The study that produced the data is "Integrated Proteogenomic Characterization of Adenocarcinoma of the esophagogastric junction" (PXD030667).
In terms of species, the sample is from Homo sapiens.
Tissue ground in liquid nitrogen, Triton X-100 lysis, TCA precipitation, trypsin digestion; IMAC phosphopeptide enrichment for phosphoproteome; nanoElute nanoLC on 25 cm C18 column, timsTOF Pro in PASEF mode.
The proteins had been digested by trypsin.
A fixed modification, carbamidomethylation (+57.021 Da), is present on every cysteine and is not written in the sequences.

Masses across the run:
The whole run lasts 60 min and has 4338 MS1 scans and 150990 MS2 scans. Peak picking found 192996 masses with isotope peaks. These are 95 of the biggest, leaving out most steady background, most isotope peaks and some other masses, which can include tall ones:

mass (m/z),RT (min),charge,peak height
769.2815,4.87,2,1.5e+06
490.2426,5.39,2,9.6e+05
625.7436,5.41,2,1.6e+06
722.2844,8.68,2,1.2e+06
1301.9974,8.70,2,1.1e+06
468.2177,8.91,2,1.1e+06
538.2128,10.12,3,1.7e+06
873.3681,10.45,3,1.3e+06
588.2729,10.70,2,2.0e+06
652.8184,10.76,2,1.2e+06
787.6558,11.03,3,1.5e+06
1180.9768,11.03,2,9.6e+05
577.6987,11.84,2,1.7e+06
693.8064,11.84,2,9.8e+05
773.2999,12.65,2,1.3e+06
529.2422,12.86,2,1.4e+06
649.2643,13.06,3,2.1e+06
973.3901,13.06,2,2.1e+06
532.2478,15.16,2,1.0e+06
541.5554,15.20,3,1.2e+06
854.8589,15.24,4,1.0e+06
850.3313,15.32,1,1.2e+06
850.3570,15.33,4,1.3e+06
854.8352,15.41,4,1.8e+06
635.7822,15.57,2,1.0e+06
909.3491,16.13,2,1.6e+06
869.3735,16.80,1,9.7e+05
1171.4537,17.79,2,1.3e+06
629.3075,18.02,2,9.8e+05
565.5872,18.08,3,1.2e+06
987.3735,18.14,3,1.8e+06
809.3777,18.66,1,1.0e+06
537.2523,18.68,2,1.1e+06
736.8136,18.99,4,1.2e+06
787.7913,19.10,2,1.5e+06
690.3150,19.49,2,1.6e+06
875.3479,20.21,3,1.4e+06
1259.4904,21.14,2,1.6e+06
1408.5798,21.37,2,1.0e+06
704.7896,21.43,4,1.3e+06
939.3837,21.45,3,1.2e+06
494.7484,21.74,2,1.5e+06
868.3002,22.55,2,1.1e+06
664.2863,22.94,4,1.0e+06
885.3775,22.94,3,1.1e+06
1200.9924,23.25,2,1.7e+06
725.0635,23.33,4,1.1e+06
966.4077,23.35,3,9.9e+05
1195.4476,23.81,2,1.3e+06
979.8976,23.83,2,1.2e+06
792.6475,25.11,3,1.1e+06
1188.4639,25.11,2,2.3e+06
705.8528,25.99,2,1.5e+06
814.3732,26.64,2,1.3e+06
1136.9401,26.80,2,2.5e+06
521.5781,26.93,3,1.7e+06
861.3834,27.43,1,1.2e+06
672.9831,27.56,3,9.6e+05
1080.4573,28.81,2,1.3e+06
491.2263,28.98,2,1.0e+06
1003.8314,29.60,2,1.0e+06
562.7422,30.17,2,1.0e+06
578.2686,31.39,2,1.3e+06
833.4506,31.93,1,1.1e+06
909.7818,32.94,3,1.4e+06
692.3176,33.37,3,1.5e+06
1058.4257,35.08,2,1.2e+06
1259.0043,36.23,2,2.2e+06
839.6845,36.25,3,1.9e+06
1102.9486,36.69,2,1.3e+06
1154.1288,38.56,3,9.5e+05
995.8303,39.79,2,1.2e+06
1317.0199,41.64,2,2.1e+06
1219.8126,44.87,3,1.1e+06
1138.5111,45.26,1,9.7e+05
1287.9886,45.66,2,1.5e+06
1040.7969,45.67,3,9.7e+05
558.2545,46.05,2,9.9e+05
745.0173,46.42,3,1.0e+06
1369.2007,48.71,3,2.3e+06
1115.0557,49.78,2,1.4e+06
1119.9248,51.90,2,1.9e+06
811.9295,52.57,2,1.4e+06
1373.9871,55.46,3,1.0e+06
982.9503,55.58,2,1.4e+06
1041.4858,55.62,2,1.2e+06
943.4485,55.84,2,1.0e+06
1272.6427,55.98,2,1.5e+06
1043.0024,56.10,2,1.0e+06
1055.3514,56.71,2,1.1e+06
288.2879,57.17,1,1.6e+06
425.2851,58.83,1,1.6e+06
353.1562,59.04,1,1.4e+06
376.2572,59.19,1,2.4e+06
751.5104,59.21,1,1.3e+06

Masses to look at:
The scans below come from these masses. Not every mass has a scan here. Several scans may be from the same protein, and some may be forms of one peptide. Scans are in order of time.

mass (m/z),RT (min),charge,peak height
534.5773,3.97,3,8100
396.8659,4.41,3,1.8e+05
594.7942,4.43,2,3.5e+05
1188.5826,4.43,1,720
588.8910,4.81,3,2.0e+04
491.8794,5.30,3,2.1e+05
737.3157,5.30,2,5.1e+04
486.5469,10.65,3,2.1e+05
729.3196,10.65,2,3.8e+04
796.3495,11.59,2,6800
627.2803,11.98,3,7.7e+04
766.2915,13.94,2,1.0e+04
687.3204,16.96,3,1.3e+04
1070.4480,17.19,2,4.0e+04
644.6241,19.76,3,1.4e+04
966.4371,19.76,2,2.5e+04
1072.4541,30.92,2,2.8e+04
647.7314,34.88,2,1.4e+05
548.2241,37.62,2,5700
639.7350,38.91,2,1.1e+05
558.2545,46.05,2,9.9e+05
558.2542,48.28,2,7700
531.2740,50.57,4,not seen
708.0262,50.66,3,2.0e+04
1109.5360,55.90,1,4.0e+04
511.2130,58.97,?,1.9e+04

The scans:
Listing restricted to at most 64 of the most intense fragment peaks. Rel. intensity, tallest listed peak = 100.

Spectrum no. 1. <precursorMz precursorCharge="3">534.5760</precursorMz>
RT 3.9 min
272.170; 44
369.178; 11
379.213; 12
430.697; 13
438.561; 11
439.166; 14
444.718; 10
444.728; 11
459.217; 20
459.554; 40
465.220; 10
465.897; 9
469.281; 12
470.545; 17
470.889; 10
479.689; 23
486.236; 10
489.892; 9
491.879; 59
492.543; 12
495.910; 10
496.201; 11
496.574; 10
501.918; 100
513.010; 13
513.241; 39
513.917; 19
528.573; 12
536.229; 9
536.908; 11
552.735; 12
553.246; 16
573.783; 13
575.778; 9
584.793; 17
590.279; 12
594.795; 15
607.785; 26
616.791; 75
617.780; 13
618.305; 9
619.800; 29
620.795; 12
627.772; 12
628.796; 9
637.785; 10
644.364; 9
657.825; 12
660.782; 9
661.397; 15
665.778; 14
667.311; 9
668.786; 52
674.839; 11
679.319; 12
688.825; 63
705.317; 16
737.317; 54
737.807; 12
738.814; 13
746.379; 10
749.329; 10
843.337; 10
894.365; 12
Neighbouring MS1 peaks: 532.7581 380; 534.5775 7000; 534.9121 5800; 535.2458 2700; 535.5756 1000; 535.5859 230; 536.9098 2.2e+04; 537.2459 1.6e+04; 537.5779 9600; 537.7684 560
Potential peptides:
- KHGLAHDEM(+15.99)KS(+79.97)PR, very strong
Source protein: Thyroid hormone receptor-associated protein 3 (THRAP3, Q9Y2W1)
Annotation: 272.170: y2; 439.166: y3; 843.337: y6; 479.689: y7^2; 668.786: y11^2; 737.317: y12^2; 491.879: y12^3; 644.364: b6; 444.718: b8^2; 665.778: b11^2; 469.281: y4-98; 894.365: y7-64; 430.697: y7-98^2; 619.800: y11-98^2; 705.317: y12-64^2; 616.791: b11-98^2; 501.918: p-98^3; 513.241: p-64^3; 528.573: p-18^3

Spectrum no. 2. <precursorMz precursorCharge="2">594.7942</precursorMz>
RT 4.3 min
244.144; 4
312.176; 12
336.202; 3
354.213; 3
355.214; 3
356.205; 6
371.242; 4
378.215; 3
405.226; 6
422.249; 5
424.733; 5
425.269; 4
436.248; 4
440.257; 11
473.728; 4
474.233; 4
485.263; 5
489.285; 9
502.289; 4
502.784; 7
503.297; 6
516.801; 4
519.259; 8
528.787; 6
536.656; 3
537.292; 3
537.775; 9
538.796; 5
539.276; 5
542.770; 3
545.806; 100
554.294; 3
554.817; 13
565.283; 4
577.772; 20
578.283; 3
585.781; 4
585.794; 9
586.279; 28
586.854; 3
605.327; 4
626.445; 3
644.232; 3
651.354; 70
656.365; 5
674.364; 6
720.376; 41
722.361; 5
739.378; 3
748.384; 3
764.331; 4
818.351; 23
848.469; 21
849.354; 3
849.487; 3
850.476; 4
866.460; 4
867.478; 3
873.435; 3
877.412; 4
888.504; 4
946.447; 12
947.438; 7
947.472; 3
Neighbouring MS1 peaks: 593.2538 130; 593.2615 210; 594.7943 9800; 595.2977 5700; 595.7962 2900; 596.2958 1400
Potential peptides:
- NKKS(+79.97)PEIHR, very strong
Source protein: Thyroid hormone receptor-associated protein 3 (THRAP3, Q9Y2W1)
Annotation: 312.176: y2; 651.354: y5; 818.351: y6; 946.447: y7; 473.728: y7^2; 537.775: y8^2; 371.242: b3; 764.331: b6; 877.412: b7; 720.376: y6-98; 848.469: y7-98; 424.733: y7-98^2; 354.213: b3-17; 440.257: b4-98; 545.806: p-98^2; 585.794: p-18^2; 586.279: p-17^2; 474.233: y7^2 iso1

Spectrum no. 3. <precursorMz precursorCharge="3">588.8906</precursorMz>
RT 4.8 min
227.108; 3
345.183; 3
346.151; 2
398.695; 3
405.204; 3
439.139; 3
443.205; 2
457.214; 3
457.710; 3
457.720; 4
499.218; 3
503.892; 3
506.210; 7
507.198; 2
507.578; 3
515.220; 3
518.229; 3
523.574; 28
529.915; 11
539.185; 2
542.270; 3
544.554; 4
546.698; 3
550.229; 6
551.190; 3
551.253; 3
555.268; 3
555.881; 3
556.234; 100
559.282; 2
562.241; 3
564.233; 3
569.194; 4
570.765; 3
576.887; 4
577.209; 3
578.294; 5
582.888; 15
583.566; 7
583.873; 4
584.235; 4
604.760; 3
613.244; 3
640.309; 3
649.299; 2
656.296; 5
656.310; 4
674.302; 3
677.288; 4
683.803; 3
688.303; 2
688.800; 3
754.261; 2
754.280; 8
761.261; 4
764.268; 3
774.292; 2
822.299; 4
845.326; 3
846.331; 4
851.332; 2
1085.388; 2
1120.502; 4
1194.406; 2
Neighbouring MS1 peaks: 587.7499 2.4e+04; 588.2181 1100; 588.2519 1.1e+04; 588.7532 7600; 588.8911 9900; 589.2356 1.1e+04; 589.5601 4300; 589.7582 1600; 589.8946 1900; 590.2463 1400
Potential peptides:
- SRES(+79.97)VDS(+79.97)RDSSHSR, very weak
- SRES(+79.97)VDSRDSSHS(+79.97)R, very weak
- S(+79.97)RESVDS(+79.97)RDSSHSR, very weak
- SRES(+79.97)VDSRDSS(+79.97)HSR, very weak
Source protein: Thyroid hormone receptor-associated protein 3 (THRAP3, Q9Y2W1), if the peptide is right
Annotation for the leading candidate: 688.303: y6; 506.210: y8^2; 613.244: y10^2; 761.261: y12^2; 754.280: b6; 539.185: b8^2; 555.268: y5-18; 457.214: y8-98^2; 656.296: b6-98; 345.183: a3; 556.234: p-98^3; 582.888: p-18^3; 457.720: y8-98^2 iso1

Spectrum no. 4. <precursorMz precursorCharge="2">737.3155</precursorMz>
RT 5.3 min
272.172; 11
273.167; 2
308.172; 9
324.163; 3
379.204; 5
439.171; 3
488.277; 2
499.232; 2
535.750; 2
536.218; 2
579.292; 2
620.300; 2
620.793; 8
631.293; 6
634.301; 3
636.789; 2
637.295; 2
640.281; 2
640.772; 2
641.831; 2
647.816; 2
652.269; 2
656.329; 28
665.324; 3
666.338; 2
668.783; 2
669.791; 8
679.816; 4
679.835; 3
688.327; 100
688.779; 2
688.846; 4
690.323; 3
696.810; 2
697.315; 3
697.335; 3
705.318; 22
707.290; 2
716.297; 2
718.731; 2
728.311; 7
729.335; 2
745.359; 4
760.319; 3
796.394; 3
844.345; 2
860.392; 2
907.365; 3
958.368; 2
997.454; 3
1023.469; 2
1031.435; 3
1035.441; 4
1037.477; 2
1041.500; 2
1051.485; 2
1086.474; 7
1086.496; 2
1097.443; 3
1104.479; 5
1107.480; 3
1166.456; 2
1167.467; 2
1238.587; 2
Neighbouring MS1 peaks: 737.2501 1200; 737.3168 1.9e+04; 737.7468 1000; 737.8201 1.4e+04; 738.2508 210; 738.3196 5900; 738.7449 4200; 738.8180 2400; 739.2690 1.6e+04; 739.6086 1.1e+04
Relative to scan 1, the neutral mass is about 128.09 Da lighter. Shared peaks include scan 1's y2, y3 and y11^2.
Potential peptides:
- HGLAHDEM(+15.99)KS(+79.97)PR, very strong
Source protein: Thyroid hormone receptor-associated protein 3 (THRAP3, Q9Y2W1)
Annotation: 272.172: y2; 439.171: y3; 958.368: y7; 1166.456: y9; 640.281: y10^2; 668.783: y11^2; 308.172: b3; 379.204: b4; 631.293: b6; 907.365: b8; 745.359: y6-98; 860.392: y7-98; 997.454: y8-98; 499.232: y8-98^2; 1238.587: y11-98; 636.789: y11-64^2; 1104.479: b10-98; 688.327: p-98^2; 705.318: p-64^2; 728.311: p-18^2; 637.295: y11-64^2 iso1; 1167.467: y9 iso1

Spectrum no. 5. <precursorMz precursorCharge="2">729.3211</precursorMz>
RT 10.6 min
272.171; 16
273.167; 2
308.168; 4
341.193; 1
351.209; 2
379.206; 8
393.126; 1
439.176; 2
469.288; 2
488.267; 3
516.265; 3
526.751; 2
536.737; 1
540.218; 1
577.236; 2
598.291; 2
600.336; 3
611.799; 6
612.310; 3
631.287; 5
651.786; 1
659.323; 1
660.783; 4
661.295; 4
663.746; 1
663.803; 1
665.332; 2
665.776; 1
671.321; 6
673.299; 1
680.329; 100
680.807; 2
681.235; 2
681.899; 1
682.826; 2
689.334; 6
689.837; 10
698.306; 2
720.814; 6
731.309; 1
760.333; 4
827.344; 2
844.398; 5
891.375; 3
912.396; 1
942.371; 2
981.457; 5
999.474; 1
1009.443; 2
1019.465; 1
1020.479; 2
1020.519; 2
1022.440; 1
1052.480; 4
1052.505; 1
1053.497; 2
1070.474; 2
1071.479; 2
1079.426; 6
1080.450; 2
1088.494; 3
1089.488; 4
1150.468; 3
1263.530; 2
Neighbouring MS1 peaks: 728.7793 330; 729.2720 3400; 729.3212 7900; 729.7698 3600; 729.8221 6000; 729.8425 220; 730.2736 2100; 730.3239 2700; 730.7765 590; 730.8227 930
Relative to scan 4, this peptide measures about 15.99 Da lighter. Recurring here: that scan's b3, b4, b6, y2 and y3. Shifted by that mass, divided by the ion's charge: that scan's b8 to 891.375, y7 to 942.371, y9 to 1150.468, y11^2 to 660.783.
Potential peptides:
- HGLAHDEMKS(+79.97)PR, very strong
Source protein: Thyroid hormone receptor-associated protein 3 (THRAP3, Q9Y2W1)
Annotation: 272.171: y2; 439.176: y3; 698.306: y5; 827.344: y6; 942.371: y7; 1079.426: y8; 540.218: y8^2; 1150.468: y9; 1263.530: y10; 660.783: y11^2; 308.168: b3; 379.206: b4; 516.265: b5; 631.287: b6; 760.333: b7; 891.375: b8; 1019.465: b9; 341.193: y3-98; 469.288: y4-98; 600.336: y5-98; 844.398: y7-98; 981.457: y8-98; 1052.505: y9-98; 526.751: y9-98^2; 611.799: y11-98^2; 651.786: y11-18^2; 1088.494: b10-98; 488.267: a5; 680.329: p-98^2; 720.814: p-17^2

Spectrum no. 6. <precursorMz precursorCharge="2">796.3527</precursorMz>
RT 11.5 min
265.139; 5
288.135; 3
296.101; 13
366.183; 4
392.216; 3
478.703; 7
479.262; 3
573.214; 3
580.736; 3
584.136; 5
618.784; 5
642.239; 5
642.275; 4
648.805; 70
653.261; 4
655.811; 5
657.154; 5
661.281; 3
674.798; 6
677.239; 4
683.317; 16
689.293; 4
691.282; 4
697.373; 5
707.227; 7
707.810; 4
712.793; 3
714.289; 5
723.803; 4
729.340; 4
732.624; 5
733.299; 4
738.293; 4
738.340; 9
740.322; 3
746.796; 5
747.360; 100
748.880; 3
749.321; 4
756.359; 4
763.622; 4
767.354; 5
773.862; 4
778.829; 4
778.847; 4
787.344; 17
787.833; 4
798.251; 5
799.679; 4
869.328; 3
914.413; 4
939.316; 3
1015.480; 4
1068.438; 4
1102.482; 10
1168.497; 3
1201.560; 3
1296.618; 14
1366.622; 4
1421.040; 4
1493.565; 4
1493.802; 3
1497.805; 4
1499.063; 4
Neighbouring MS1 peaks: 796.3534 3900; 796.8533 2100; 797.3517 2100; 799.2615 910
Potential peptides:
- KS(+79.97)PPSTGSTYGSSQK, weak
Source protein: Thyroid hormone receptor-associated protein 3 (THRAP3, Q9Y2W1), if the peptide is right
Annotation: 914.413: y9; 1015.480: y10; 1102.482: y11; 1296.618: y13; 648.805: y13^2; 296.101: b2; 683.317: y14-98^2; 723.803: y14-17^2; 479.262: b5-98; 1068.438: b10-18; 714.289: b14-18^2; 747.360: p-98^2; 787.344: p-18^2; 787.833: p-17^2

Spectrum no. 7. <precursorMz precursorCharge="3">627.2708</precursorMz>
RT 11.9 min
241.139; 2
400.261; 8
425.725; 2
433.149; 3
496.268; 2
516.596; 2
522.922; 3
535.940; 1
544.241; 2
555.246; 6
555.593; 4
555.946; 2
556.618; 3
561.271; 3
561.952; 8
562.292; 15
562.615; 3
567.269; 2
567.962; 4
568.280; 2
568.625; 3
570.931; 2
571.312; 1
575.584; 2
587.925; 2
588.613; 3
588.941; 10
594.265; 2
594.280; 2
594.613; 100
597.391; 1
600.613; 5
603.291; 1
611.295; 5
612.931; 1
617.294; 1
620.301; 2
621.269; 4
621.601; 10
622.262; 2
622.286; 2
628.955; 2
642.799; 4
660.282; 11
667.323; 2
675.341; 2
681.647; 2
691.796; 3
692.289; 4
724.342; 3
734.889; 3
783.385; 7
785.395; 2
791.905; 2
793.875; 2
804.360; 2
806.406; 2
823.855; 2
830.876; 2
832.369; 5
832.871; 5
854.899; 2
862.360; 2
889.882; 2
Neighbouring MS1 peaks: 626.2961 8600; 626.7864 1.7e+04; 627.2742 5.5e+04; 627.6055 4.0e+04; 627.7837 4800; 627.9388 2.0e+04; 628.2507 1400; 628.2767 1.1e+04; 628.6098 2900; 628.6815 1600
Potential peptides:
- TDSEKPFRGS(+79.97)QS(+79.97)PKR, very strong
Source protein: Thyroid hormone receptor-associated protein 3 (THRAP3, Q9Y2W1)
Annotation: 400.261: y3; 567.269: y4; 660.282: y10^2; 724.342: y11^2; 832.369: y13^2; 555.246: y13^3; 889.882: y14^2; 433.149: b4; 611.295: y10-98^2; 675.341: y11-98^2; 783.385: y13-98^2; 823.855: y13-17^2; 691.796: b12-98^2; 804.360: b14-98^2; 594.613: p-98^3; 621.269: p-18^3; 621.601: p-17^3; 832.871: y13^2 iso1

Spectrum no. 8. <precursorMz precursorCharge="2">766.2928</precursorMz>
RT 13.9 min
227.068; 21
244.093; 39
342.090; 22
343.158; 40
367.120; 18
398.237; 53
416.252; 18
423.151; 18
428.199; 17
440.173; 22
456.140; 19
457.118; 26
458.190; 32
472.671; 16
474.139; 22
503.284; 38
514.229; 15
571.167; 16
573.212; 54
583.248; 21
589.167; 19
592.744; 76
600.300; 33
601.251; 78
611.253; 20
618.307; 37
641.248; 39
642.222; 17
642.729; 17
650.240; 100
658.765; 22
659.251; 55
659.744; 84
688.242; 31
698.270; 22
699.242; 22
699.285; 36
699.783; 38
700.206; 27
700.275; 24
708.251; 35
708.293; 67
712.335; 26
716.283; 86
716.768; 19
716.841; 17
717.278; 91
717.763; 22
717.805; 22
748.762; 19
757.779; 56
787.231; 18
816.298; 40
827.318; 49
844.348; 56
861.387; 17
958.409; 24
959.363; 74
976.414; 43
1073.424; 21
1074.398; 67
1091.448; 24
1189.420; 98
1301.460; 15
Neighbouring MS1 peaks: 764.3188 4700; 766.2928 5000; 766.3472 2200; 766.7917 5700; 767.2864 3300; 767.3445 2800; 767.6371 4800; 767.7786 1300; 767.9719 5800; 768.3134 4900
Potential peptides:
- VDQDDDQDSSS(+79.97)LK, moderate
- VDQDDDQDSS(+79.97)SLK, very weak
Source protein: RING finger protein 214 (RNF214, Q8ND24)
Annotation for the leading candidate: 514.229: y4; 601.251: y5; 716.283: y6; 844.348: y7; 959.363: y8; 1074.398: y9; 1189.420: y10; 659.251: y11^2; 716.768: y12^2; 343.158: b3; 458.190: b4; 573.212: b5; 688.242: b6; 816.298: b7; 416.252: y4-98; 503.284: y5-98; 583.248: y5-18; 618.307: y6-98; 698.270: y6-18; 827.318: y7-17; 861.387: y8-98; 976.414: y9-98; 1091.448: y10-98; 650.240: y11-18^2; 708.251: y12-17^2; 440.173: b4-18; 757.779: p-17^2; 244.093: internal DQ

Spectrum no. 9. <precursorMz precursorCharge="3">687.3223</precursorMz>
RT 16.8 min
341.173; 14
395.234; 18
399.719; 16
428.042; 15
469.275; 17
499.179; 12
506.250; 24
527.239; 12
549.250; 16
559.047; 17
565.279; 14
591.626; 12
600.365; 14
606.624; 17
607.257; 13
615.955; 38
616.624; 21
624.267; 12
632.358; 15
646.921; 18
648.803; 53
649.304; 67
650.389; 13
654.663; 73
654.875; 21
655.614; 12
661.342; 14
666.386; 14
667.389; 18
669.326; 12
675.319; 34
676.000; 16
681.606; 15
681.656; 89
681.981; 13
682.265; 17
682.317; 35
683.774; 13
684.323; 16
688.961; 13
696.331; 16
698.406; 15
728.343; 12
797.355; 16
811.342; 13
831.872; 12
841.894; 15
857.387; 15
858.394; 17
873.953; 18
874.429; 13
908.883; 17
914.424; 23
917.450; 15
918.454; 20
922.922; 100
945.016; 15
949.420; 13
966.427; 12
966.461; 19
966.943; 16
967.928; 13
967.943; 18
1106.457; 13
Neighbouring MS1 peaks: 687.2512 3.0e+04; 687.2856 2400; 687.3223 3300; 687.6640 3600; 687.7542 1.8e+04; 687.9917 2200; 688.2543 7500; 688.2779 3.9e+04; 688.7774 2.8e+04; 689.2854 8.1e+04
Potential peptides:
- KSPVGKS(+79.97)PPSTGSTYGSSQK, strong
Source protein: Thyroid hormone receptor-associated protein 3 (THRAP3, Q9Y2W1)
Annotation: 506.250: y5; 669.326: y6; 857.387: y8; 914.424: y9; 648.803: y13^2; 922.922: y18^2; 966.427: y19^2; 469.275: b5; 696.331: b14^2; 873.953: y18-98^2; 917.450: y19-98^2; 395.234: b4-17; 666.386: b7-98; 565.279: b11-17^2; 797.355: b16-18^2; 654.663: p-98^3; 681.656: p-17^3; 649.304: y13^2 iso1

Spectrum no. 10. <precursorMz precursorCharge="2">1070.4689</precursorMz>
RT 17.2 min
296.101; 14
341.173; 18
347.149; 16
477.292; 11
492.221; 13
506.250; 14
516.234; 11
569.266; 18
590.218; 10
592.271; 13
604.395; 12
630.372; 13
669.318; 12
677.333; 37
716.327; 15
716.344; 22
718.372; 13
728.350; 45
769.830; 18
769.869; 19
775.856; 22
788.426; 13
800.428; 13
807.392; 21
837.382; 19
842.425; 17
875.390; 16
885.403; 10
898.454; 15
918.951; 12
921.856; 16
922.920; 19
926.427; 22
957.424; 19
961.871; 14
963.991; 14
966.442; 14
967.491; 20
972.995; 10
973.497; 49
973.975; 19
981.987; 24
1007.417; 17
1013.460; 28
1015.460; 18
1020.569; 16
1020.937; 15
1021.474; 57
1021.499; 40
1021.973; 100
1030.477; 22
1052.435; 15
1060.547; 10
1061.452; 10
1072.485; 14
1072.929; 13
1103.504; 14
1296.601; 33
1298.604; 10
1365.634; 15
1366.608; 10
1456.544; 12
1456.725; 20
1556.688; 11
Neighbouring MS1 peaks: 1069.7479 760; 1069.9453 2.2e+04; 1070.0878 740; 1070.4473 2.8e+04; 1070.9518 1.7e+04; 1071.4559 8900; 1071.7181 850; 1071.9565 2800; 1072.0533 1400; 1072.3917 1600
Relative to scan 9, the neutral mass is about 79.98 Da heavier. Recurring here: that scan's y5, y6 and y18^2.
Potential peptides:
- KS(+79.97)PVGKS(+79.97)PPSTGSTYGSSQK, strong
Source protein: Thyroid hormone receptor-associated protein 3 (THRAP3, Q9Y2W1)
Annotation: 506.250: y5; 669.318: y6; 1015.460: y10; 1296.601: y13; 922.920: y18^2; 296.101: b2; 492.221: b4; 677.333: b6; 1365.634: y14-98; 957.424: y19-98^2; 1021.474: p-98^2; 1061.452: p-18^2; 1021.973: p-98^2 iso1

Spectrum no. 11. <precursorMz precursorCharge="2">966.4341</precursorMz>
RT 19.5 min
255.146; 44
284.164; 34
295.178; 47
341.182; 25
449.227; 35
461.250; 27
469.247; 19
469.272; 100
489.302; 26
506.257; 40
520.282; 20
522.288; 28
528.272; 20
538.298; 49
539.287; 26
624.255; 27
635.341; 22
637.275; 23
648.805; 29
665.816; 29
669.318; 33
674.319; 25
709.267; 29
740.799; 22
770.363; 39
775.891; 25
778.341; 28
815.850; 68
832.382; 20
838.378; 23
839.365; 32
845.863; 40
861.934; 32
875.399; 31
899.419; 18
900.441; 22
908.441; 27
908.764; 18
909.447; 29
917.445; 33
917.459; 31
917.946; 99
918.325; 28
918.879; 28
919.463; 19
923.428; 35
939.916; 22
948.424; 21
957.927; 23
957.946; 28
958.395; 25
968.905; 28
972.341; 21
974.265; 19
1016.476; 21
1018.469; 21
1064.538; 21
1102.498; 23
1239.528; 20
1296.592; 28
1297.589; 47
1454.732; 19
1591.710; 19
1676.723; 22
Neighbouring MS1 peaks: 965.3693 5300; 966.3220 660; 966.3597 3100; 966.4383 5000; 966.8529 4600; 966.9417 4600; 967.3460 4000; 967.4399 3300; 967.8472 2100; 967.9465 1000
Against scan 9, the neutral mass is about 128.09 Da lighter. The peaks in common include that scan's y5, y6 and y13^2. Shifted by that mass: scan 9's b5 to 341.182 (b4 here).
Potential peptides:
- SPVGKS(+79.97)PPSTGSTYGSSQK, very strong
Source protein: Thyroid hormone receptor-associated protein 3 (THRAP3, Q9Y2W1)
Annotation: 449.227: y4; 506.257: y5; 669.318: y6; 770.363: y7; 1102.498: y11; 1296.592: y13; 648.805: y13^2; 1591.710: y15; 284.164: b3; 341.182: b4; 469.272: b5; 1018.469: b10; 775.891: y16-98^2; 815.850: y16-18^2; 538.298: b6-98; 635.341: b7-98; 899.419: b9-18; 1064.538: b12-98; 917.459: p-98^2; 957.927: p-17^2

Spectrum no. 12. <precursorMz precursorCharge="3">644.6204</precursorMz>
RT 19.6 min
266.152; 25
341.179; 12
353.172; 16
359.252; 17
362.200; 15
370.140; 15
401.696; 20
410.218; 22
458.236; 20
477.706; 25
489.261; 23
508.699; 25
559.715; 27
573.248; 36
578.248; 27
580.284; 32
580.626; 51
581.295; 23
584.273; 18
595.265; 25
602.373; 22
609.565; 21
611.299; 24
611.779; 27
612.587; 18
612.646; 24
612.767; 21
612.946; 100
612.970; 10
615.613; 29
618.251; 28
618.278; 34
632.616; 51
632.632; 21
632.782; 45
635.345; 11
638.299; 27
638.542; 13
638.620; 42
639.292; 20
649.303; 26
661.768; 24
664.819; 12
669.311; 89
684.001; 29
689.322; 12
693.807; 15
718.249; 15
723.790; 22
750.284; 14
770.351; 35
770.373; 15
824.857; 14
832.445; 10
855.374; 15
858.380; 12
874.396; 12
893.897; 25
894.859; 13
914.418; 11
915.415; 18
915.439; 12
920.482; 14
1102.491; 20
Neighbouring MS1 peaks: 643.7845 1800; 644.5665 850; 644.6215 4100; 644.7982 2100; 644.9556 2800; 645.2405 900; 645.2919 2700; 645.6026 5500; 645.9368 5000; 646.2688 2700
Same neutral mass as scan 11, at another charge and at about the same time. The peaks in common include that scan's b4, y6, y7 and y11.
Potential peptides:
- SPVGKS(+79.97)PPSTGSTYGSSQK, strong
Source protein: Thyroid hormone receptor-associated protein 3 (THRAP3, Q9Y2W1)
Annotation: 362.200: y3; 669.311: y6; 770.373: y7; 914.418: y9; 1102.491: y11; 824.857: y16^2; 874.396: y17^2; 615.613: y18^3; 341.179: b4; 723.790: y14-17^2; 266.152: b3-18; 618.251: b6-18; 635.345: b7-98; 410.218: b9-98^2; 920.482: b10-98; 573.248: b12-17^2; 664.819: b14-98^2; 638.620: p-18^3

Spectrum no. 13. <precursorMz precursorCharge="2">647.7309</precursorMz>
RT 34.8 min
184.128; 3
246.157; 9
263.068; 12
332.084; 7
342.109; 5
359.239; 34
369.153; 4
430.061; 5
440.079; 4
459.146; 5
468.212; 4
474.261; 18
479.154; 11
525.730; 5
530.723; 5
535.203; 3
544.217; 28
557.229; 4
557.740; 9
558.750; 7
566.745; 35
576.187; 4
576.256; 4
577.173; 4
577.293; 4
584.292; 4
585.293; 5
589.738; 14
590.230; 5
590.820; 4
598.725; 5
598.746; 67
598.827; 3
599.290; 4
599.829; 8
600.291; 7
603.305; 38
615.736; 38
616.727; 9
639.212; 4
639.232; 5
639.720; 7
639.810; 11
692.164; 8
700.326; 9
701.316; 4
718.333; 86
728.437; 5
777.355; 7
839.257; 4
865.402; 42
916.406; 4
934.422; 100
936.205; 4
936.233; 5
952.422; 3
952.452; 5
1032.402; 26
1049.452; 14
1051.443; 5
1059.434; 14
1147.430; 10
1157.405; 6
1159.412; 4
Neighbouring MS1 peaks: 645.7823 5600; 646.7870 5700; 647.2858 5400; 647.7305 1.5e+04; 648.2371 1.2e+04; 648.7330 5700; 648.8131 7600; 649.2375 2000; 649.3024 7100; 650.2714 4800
Potential peptides:
- M(+15.99)DS(+79.97)FDEDLAR, very strong
Source protein: Thyroid hormone receptor-associated protein 3 (THRAP3, Q9Y2W1)
Annotation: 246.157: y2; 359.239: y3; 474.261: y4; 603.305: y5; 718.333: y6; 865.402: y7; 1032.402: y8; 1147.430: y9; 263.068: b2; 430.061: b3; 692.164: b5; 936.233: b7; 585.293: y5-18; 700.326: y6-18; 701.316: y6-17; 934.422: y8-98; 1049.452: y9-98; 479.154: b4-98; 598.746: p-98^2; 615.736: p-64^2; 639.232: p-17^2

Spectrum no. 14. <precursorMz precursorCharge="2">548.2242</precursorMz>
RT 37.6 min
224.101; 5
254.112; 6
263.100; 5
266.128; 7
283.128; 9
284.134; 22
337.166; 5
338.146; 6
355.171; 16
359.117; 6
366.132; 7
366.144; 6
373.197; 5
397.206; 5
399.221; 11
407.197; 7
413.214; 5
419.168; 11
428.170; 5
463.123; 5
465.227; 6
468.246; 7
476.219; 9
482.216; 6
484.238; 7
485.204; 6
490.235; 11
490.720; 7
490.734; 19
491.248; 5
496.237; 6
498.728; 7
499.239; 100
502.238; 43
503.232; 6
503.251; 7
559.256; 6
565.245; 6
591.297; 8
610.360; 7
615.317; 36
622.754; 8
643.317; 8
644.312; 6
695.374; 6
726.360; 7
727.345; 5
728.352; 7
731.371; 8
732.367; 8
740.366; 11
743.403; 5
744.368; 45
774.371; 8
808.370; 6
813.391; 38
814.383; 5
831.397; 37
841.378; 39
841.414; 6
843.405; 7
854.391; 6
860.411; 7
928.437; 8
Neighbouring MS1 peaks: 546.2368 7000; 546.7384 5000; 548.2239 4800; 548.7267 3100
Potential peptides:
- S(+79.97)PSELFAQH, very strong
Source protein: Thyroid hormone receptor-associated protein 3 (THRAP3, Q9Y2W1)
Annotation: 284.134: y2; 355.171: y3; 502.238: y4; 615.317: y5; 744.368: y6; 831.397: y7; 928.437: y8; 338.146: y3-17; 485.204: y4-17; 726.360: y6-18; 727.345: y6-17; 813.391: y7-18; 814.383: y7-17; 407.197: y7-18^2; 254.112: b3-98; 463.123: b4-18; 496.237: b5-98; 643.317: b6-98; 499.239: p-98^2

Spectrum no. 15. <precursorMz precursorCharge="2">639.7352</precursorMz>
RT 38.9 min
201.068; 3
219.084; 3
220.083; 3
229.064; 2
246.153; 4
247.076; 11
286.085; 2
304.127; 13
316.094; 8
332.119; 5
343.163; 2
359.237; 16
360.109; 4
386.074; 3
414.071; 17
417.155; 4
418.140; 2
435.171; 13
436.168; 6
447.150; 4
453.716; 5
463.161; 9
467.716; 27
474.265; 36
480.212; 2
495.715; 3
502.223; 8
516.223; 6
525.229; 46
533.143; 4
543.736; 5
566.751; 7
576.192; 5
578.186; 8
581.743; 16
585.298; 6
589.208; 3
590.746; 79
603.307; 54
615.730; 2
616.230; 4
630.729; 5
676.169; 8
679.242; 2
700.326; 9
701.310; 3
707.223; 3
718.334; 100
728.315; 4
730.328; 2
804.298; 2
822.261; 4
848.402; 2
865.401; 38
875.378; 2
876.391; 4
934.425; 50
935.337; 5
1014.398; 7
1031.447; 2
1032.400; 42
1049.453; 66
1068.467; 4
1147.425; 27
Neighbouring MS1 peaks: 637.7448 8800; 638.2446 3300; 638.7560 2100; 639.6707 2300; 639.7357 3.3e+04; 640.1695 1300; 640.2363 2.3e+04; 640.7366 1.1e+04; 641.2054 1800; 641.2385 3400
Compared with scan 13, this peptide measures about 15.99 Da lighter. Recurring here: scan 13's y2, y3, y4, y5, y6, y7, y8 and y9. Shifted by that mass: scan 13's b2 to 247.076, b3 to 414.071, b5 to 676.169.
Potential peptides:
- MDS(+79.97)FDEDLAR, very strong
Source protein: Thyroid hormone receptor-associated protein 3 (THRAP3, Q9Y2W1)
Annotation: 246.153: y2; 359.237: y3; 474.265: y4; 603.307: y5; 718.334: y6; 865.401: y7; 1032.400: y8; 1147.425: y9; 247.076: b2; 414.071: b3; 676.169: b5; 585.298: y5-18; 700.326: y6-18; 701.310: y6-17; 934.425: y8-98; 467.716: y8-98^2; 1049.453: y9-98; 525.229: y9-98^2; 229.064: b2-18; 316.094: b3-98; 463.161: b4-98; 578.186: b5-98; 822.261: b7-98; 935.337: b8-98; 386.074: a3; 590.746: p-98^2; 630.729: p-18^2

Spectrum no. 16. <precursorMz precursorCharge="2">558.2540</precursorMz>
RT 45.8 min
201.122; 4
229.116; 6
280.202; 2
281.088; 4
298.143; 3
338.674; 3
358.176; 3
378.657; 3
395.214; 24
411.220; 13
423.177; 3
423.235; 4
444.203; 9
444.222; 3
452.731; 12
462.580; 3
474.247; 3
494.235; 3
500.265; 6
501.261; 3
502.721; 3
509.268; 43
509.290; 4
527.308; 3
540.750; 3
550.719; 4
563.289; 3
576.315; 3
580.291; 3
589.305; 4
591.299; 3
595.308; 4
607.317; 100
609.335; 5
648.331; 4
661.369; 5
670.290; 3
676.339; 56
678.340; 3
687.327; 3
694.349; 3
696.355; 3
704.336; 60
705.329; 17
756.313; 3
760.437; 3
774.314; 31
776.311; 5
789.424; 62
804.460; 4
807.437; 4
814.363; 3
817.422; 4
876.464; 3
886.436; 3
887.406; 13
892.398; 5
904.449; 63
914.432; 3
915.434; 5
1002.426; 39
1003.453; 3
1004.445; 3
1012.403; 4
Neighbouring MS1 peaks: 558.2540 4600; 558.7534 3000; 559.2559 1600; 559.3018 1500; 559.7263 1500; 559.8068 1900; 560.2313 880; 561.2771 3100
Potential peptides:
- IDIS(+79.97)PSTFR, very strong
Source protein: Thyroid hormone receptor-associated protein 3 (THRAP3, Q9Y2W1)
Annotation: 423.235: y3; 607.317: y5; 774.314: y6; 887.406: y7; 444.203: y7^2; 1002.426: y8; 229.116: b2; 589.305: y5-18; 676.339: y6-98; 756.313: y6-18; 338.674: y6-98^2; 378.657: y6-18^2; 789.424: y7-98; 395.214: y7-98^2; 904.449: y8-98; 452.731: y8-98^2; 411.220: b4-98; 595.308: b6-98; 696.355: b7-98; 776.311: b7-18; 201.122: a2; 509.268: p-98^2; 281.088: internal IS(+79.97)

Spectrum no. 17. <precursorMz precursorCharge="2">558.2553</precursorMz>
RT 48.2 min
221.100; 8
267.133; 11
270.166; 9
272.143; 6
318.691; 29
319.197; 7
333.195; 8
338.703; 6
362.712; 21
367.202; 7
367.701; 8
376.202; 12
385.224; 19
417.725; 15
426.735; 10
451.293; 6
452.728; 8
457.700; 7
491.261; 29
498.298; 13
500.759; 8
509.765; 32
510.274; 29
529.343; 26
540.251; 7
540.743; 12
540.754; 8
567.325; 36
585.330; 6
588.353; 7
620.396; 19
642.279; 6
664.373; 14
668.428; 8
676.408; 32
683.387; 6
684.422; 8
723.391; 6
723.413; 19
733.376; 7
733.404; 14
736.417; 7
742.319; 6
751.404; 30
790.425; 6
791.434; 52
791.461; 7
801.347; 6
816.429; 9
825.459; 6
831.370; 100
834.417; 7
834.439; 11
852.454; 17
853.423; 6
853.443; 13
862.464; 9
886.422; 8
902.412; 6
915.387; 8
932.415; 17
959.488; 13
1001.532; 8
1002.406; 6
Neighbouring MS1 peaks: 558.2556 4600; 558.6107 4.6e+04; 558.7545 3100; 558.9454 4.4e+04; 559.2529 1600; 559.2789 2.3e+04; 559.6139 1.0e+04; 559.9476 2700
Potential peptides:
- RIDIS(+79.97)PSTF, strong
Source protein: Thyroid hormone receptor-associated protein 3 (THRAP3, Q9Y2W1)
Annotation: 267.133: y2; 385.224: b3; 498.298: b4; 367.202: b3-18; 567.325: b5-98; 664.373: b6-98; 751.404: b7-98; 831.370: b7-18; 376.202: b7-98^2; 852.454: b8-98; 932.415: b8-18; 426.735: b8-98^2

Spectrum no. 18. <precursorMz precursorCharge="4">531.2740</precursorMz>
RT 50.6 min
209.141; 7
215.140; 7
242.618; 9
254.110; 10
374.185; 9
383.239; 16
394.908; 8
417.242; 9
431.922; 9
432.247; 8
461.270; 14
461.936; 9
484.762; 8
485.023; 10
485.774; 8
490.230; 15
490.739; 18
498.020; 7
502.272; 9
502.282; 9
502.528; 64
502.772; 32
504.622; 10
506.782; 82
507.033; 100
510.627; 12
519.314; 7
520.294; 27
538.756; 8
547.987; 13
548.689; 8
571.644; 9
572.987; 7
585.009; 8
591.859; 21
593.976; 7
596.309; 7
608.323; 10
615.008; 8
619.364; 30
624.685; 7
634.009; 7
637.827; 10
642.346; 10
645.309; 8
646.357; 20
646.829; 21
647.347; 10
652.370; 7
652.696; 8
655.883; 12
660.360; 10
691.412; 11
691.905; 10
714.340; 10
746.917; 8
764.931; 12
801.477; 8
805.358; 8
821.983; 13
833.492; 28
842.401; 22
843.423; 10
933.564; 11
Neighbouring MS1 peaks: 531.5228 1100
Potential peptides:
- S(+79.97)PSELFAQHIVTIVHHVK, strong
- SPS(+79.97)ELFAQHIVTIVHHVK, very weak
Source protein: Thyroid hormone receptor-associated protein 3 (THRAP3, Q9Y2W1)
Annotation for the leading candidate: 383.239: y3; 520.294: y4; 619.364: y5; 833.492: y7; 591.859: y10^2; 394.908: y10^3; 655.883: y11^2; 691.412: y12^2; 461.270: y12^3; 764.931: y13^2; 547.987: y14^3; 652.370: y17^3; 645.309: b11^2; 502.282: y4-18; 254.110: b3-98; 714.340: b7-98; 842.401: b8-98; 490.230: b9-98^2; 596.309: b11-98^2; 646.829: b12-98^2; 506.782: p-98^4; 507.033: p-98^4 iso1

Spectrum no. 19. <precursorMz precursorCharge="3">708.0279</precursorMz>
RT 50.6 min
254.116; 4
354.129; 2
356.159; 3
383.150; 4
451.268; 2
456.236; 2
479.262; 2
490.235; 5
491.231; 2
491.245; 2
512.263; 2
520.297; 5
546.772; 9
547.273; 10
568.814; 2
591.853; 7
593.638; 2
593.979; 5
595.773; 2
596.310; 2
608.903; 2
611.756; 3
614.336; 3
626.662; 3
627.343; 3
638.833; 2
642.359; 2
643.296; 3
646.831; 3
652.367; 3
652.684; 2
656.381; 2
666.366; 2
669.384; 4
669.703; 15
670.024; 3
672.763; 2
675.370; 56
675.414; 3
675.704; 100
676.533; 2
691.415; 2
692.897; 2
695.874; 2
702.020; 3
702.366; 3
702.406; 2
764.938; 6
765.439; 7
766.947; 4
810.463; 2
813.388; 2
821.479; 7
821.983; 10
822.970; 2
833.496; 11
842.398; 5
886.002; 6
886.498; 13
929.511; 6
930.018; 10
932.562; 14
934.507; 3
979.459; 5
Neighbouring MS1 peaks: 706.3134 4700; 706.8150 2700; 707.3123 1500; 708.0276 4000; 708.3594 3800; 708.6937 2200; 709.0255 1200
Same neutral mass as scan 18, at another charge and at about the same time. The peaks in common include that scan's y4, y7, y10^2, y13^2 and y17^3.
Potential peptides:
- S(+79.97)PSELFAQHIVTIVHHVK, very strong
Source protein: Thyroid hormone receptor-associated protein 3 (THRAP3, Q9Y2W1)
Annotation: 520.297: y4; 833.496: y7; 932.562: y8; 591.853: y10^2; 764.938: y13^2; 821.479: y14^2; 886.002: y15^2; 929.511: y16^2; 652.367: y17^3; 254.116: b3-98; 383.150: b4-98; 842.398: b8-98; 979.459: b9-98; 490.235: b9-98^2; 546.772: b10-98^2; 596.310: b11-98^2; 646.831: b12-98^2; 675.370: p-98^3; 702.020: p-18^3; 451.268: internal HIVT; 547.273: b10-98^2 iso1; 675.704: p-98^3 iso1; 765.439: y13^2 iso1; 821.983: y14^2 iso1; 930.018: y16^2 iso1

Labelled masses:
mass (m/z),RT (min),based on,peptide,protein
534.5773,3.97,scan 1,KHGLAHDEM(+15.99)KS(+79.97)PR,THRAP3
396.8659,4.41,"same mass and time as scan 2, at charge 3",NKKS(+79.97)PEIHR,THRAP3
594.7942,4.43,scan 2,NKKS(+79.97)PEIHR,THRAP3
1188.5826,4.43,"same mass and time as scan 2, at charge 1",NKKS(+79.97)PEIHR,THRAP3
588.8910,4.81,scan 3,SRES(+79.97)VDS(+79.97)RDSSHSR (only a guess),"THRAP3, if the peptide is right"
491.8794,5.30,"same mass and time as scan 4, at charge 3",HGLAHDEM(+15.99)KS(+79.97)PR,THRAP3
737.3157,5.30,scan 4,HGLAHDEM(+15.99)KS(+79.97)PR,THRAP3
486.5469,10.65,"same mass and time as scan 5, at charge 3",HGLAHDEMKS(+79.97)PR,THRAP3
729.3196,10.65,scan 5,HGLAHDEMKS(+79.97)PR,THRAP3
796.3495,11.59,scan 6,KS(+79.97)PPSTGSTYGSSQK (uncertain),"THRAP3, if the peptide is right"
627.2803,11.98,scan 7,TDSEKPFRGS(+79.97)QS(+79.97)PKR,THRAP3
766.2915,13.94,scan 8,VDQDDDQDSSS(+79.97)LK (site uncertain),RNF214
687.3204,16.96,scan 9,KSPVGKS(+79.97)PPSTGSTYGSSQK,THRAP3
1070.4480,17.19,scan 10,KS(+79.97)PVGKS(+79.97)PPSTGSTYGSSQK,THRAP3
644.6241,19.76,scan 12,SPVGKS(+79.97)PPSTGSTYGSSQK,THRAP3
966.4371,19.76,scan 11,SPVGKS(+79.97)PPSTGSTYGSSQK,THRAP3
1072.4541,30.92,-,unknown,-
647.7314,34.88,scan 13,M(+15.99)DS(+79.97)FDEDLAR,THRAP3
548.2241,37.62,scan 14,S(+79.97)PSELFAQH,THRAP3
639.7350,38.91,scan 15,MDS(+79.97)FDEDLAR,THRAP3
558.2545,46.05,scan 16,IDIS(+79.97)PSTFR,THRAP3
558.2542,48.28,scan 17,RIDIS(+79.97)PSTF,THRAP3
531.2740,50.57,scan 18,S(+79.97)PSELFAQHIVTIVHHVK (site uncertain),THRAP3
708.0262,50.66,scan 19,S(+79.97)PSELFAQHIVTIVHHVK,THRAP3
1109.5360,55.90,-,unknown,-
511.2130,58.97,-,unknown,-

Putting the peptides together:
- Scans 1, 2, 4, 5, 7, 9, 10, 11, 12, 13, 14, 15, 16, 17, 18 and 19: 11 peptides of Thyroid hormone receptor-associated protein 3 (THRAP3, Q9Y2W1). These scans cover residues 314-333, 397-411, 573-582, 622-639 and 669-700 of its 955 residues. Scans 3 and 6 may belong here too.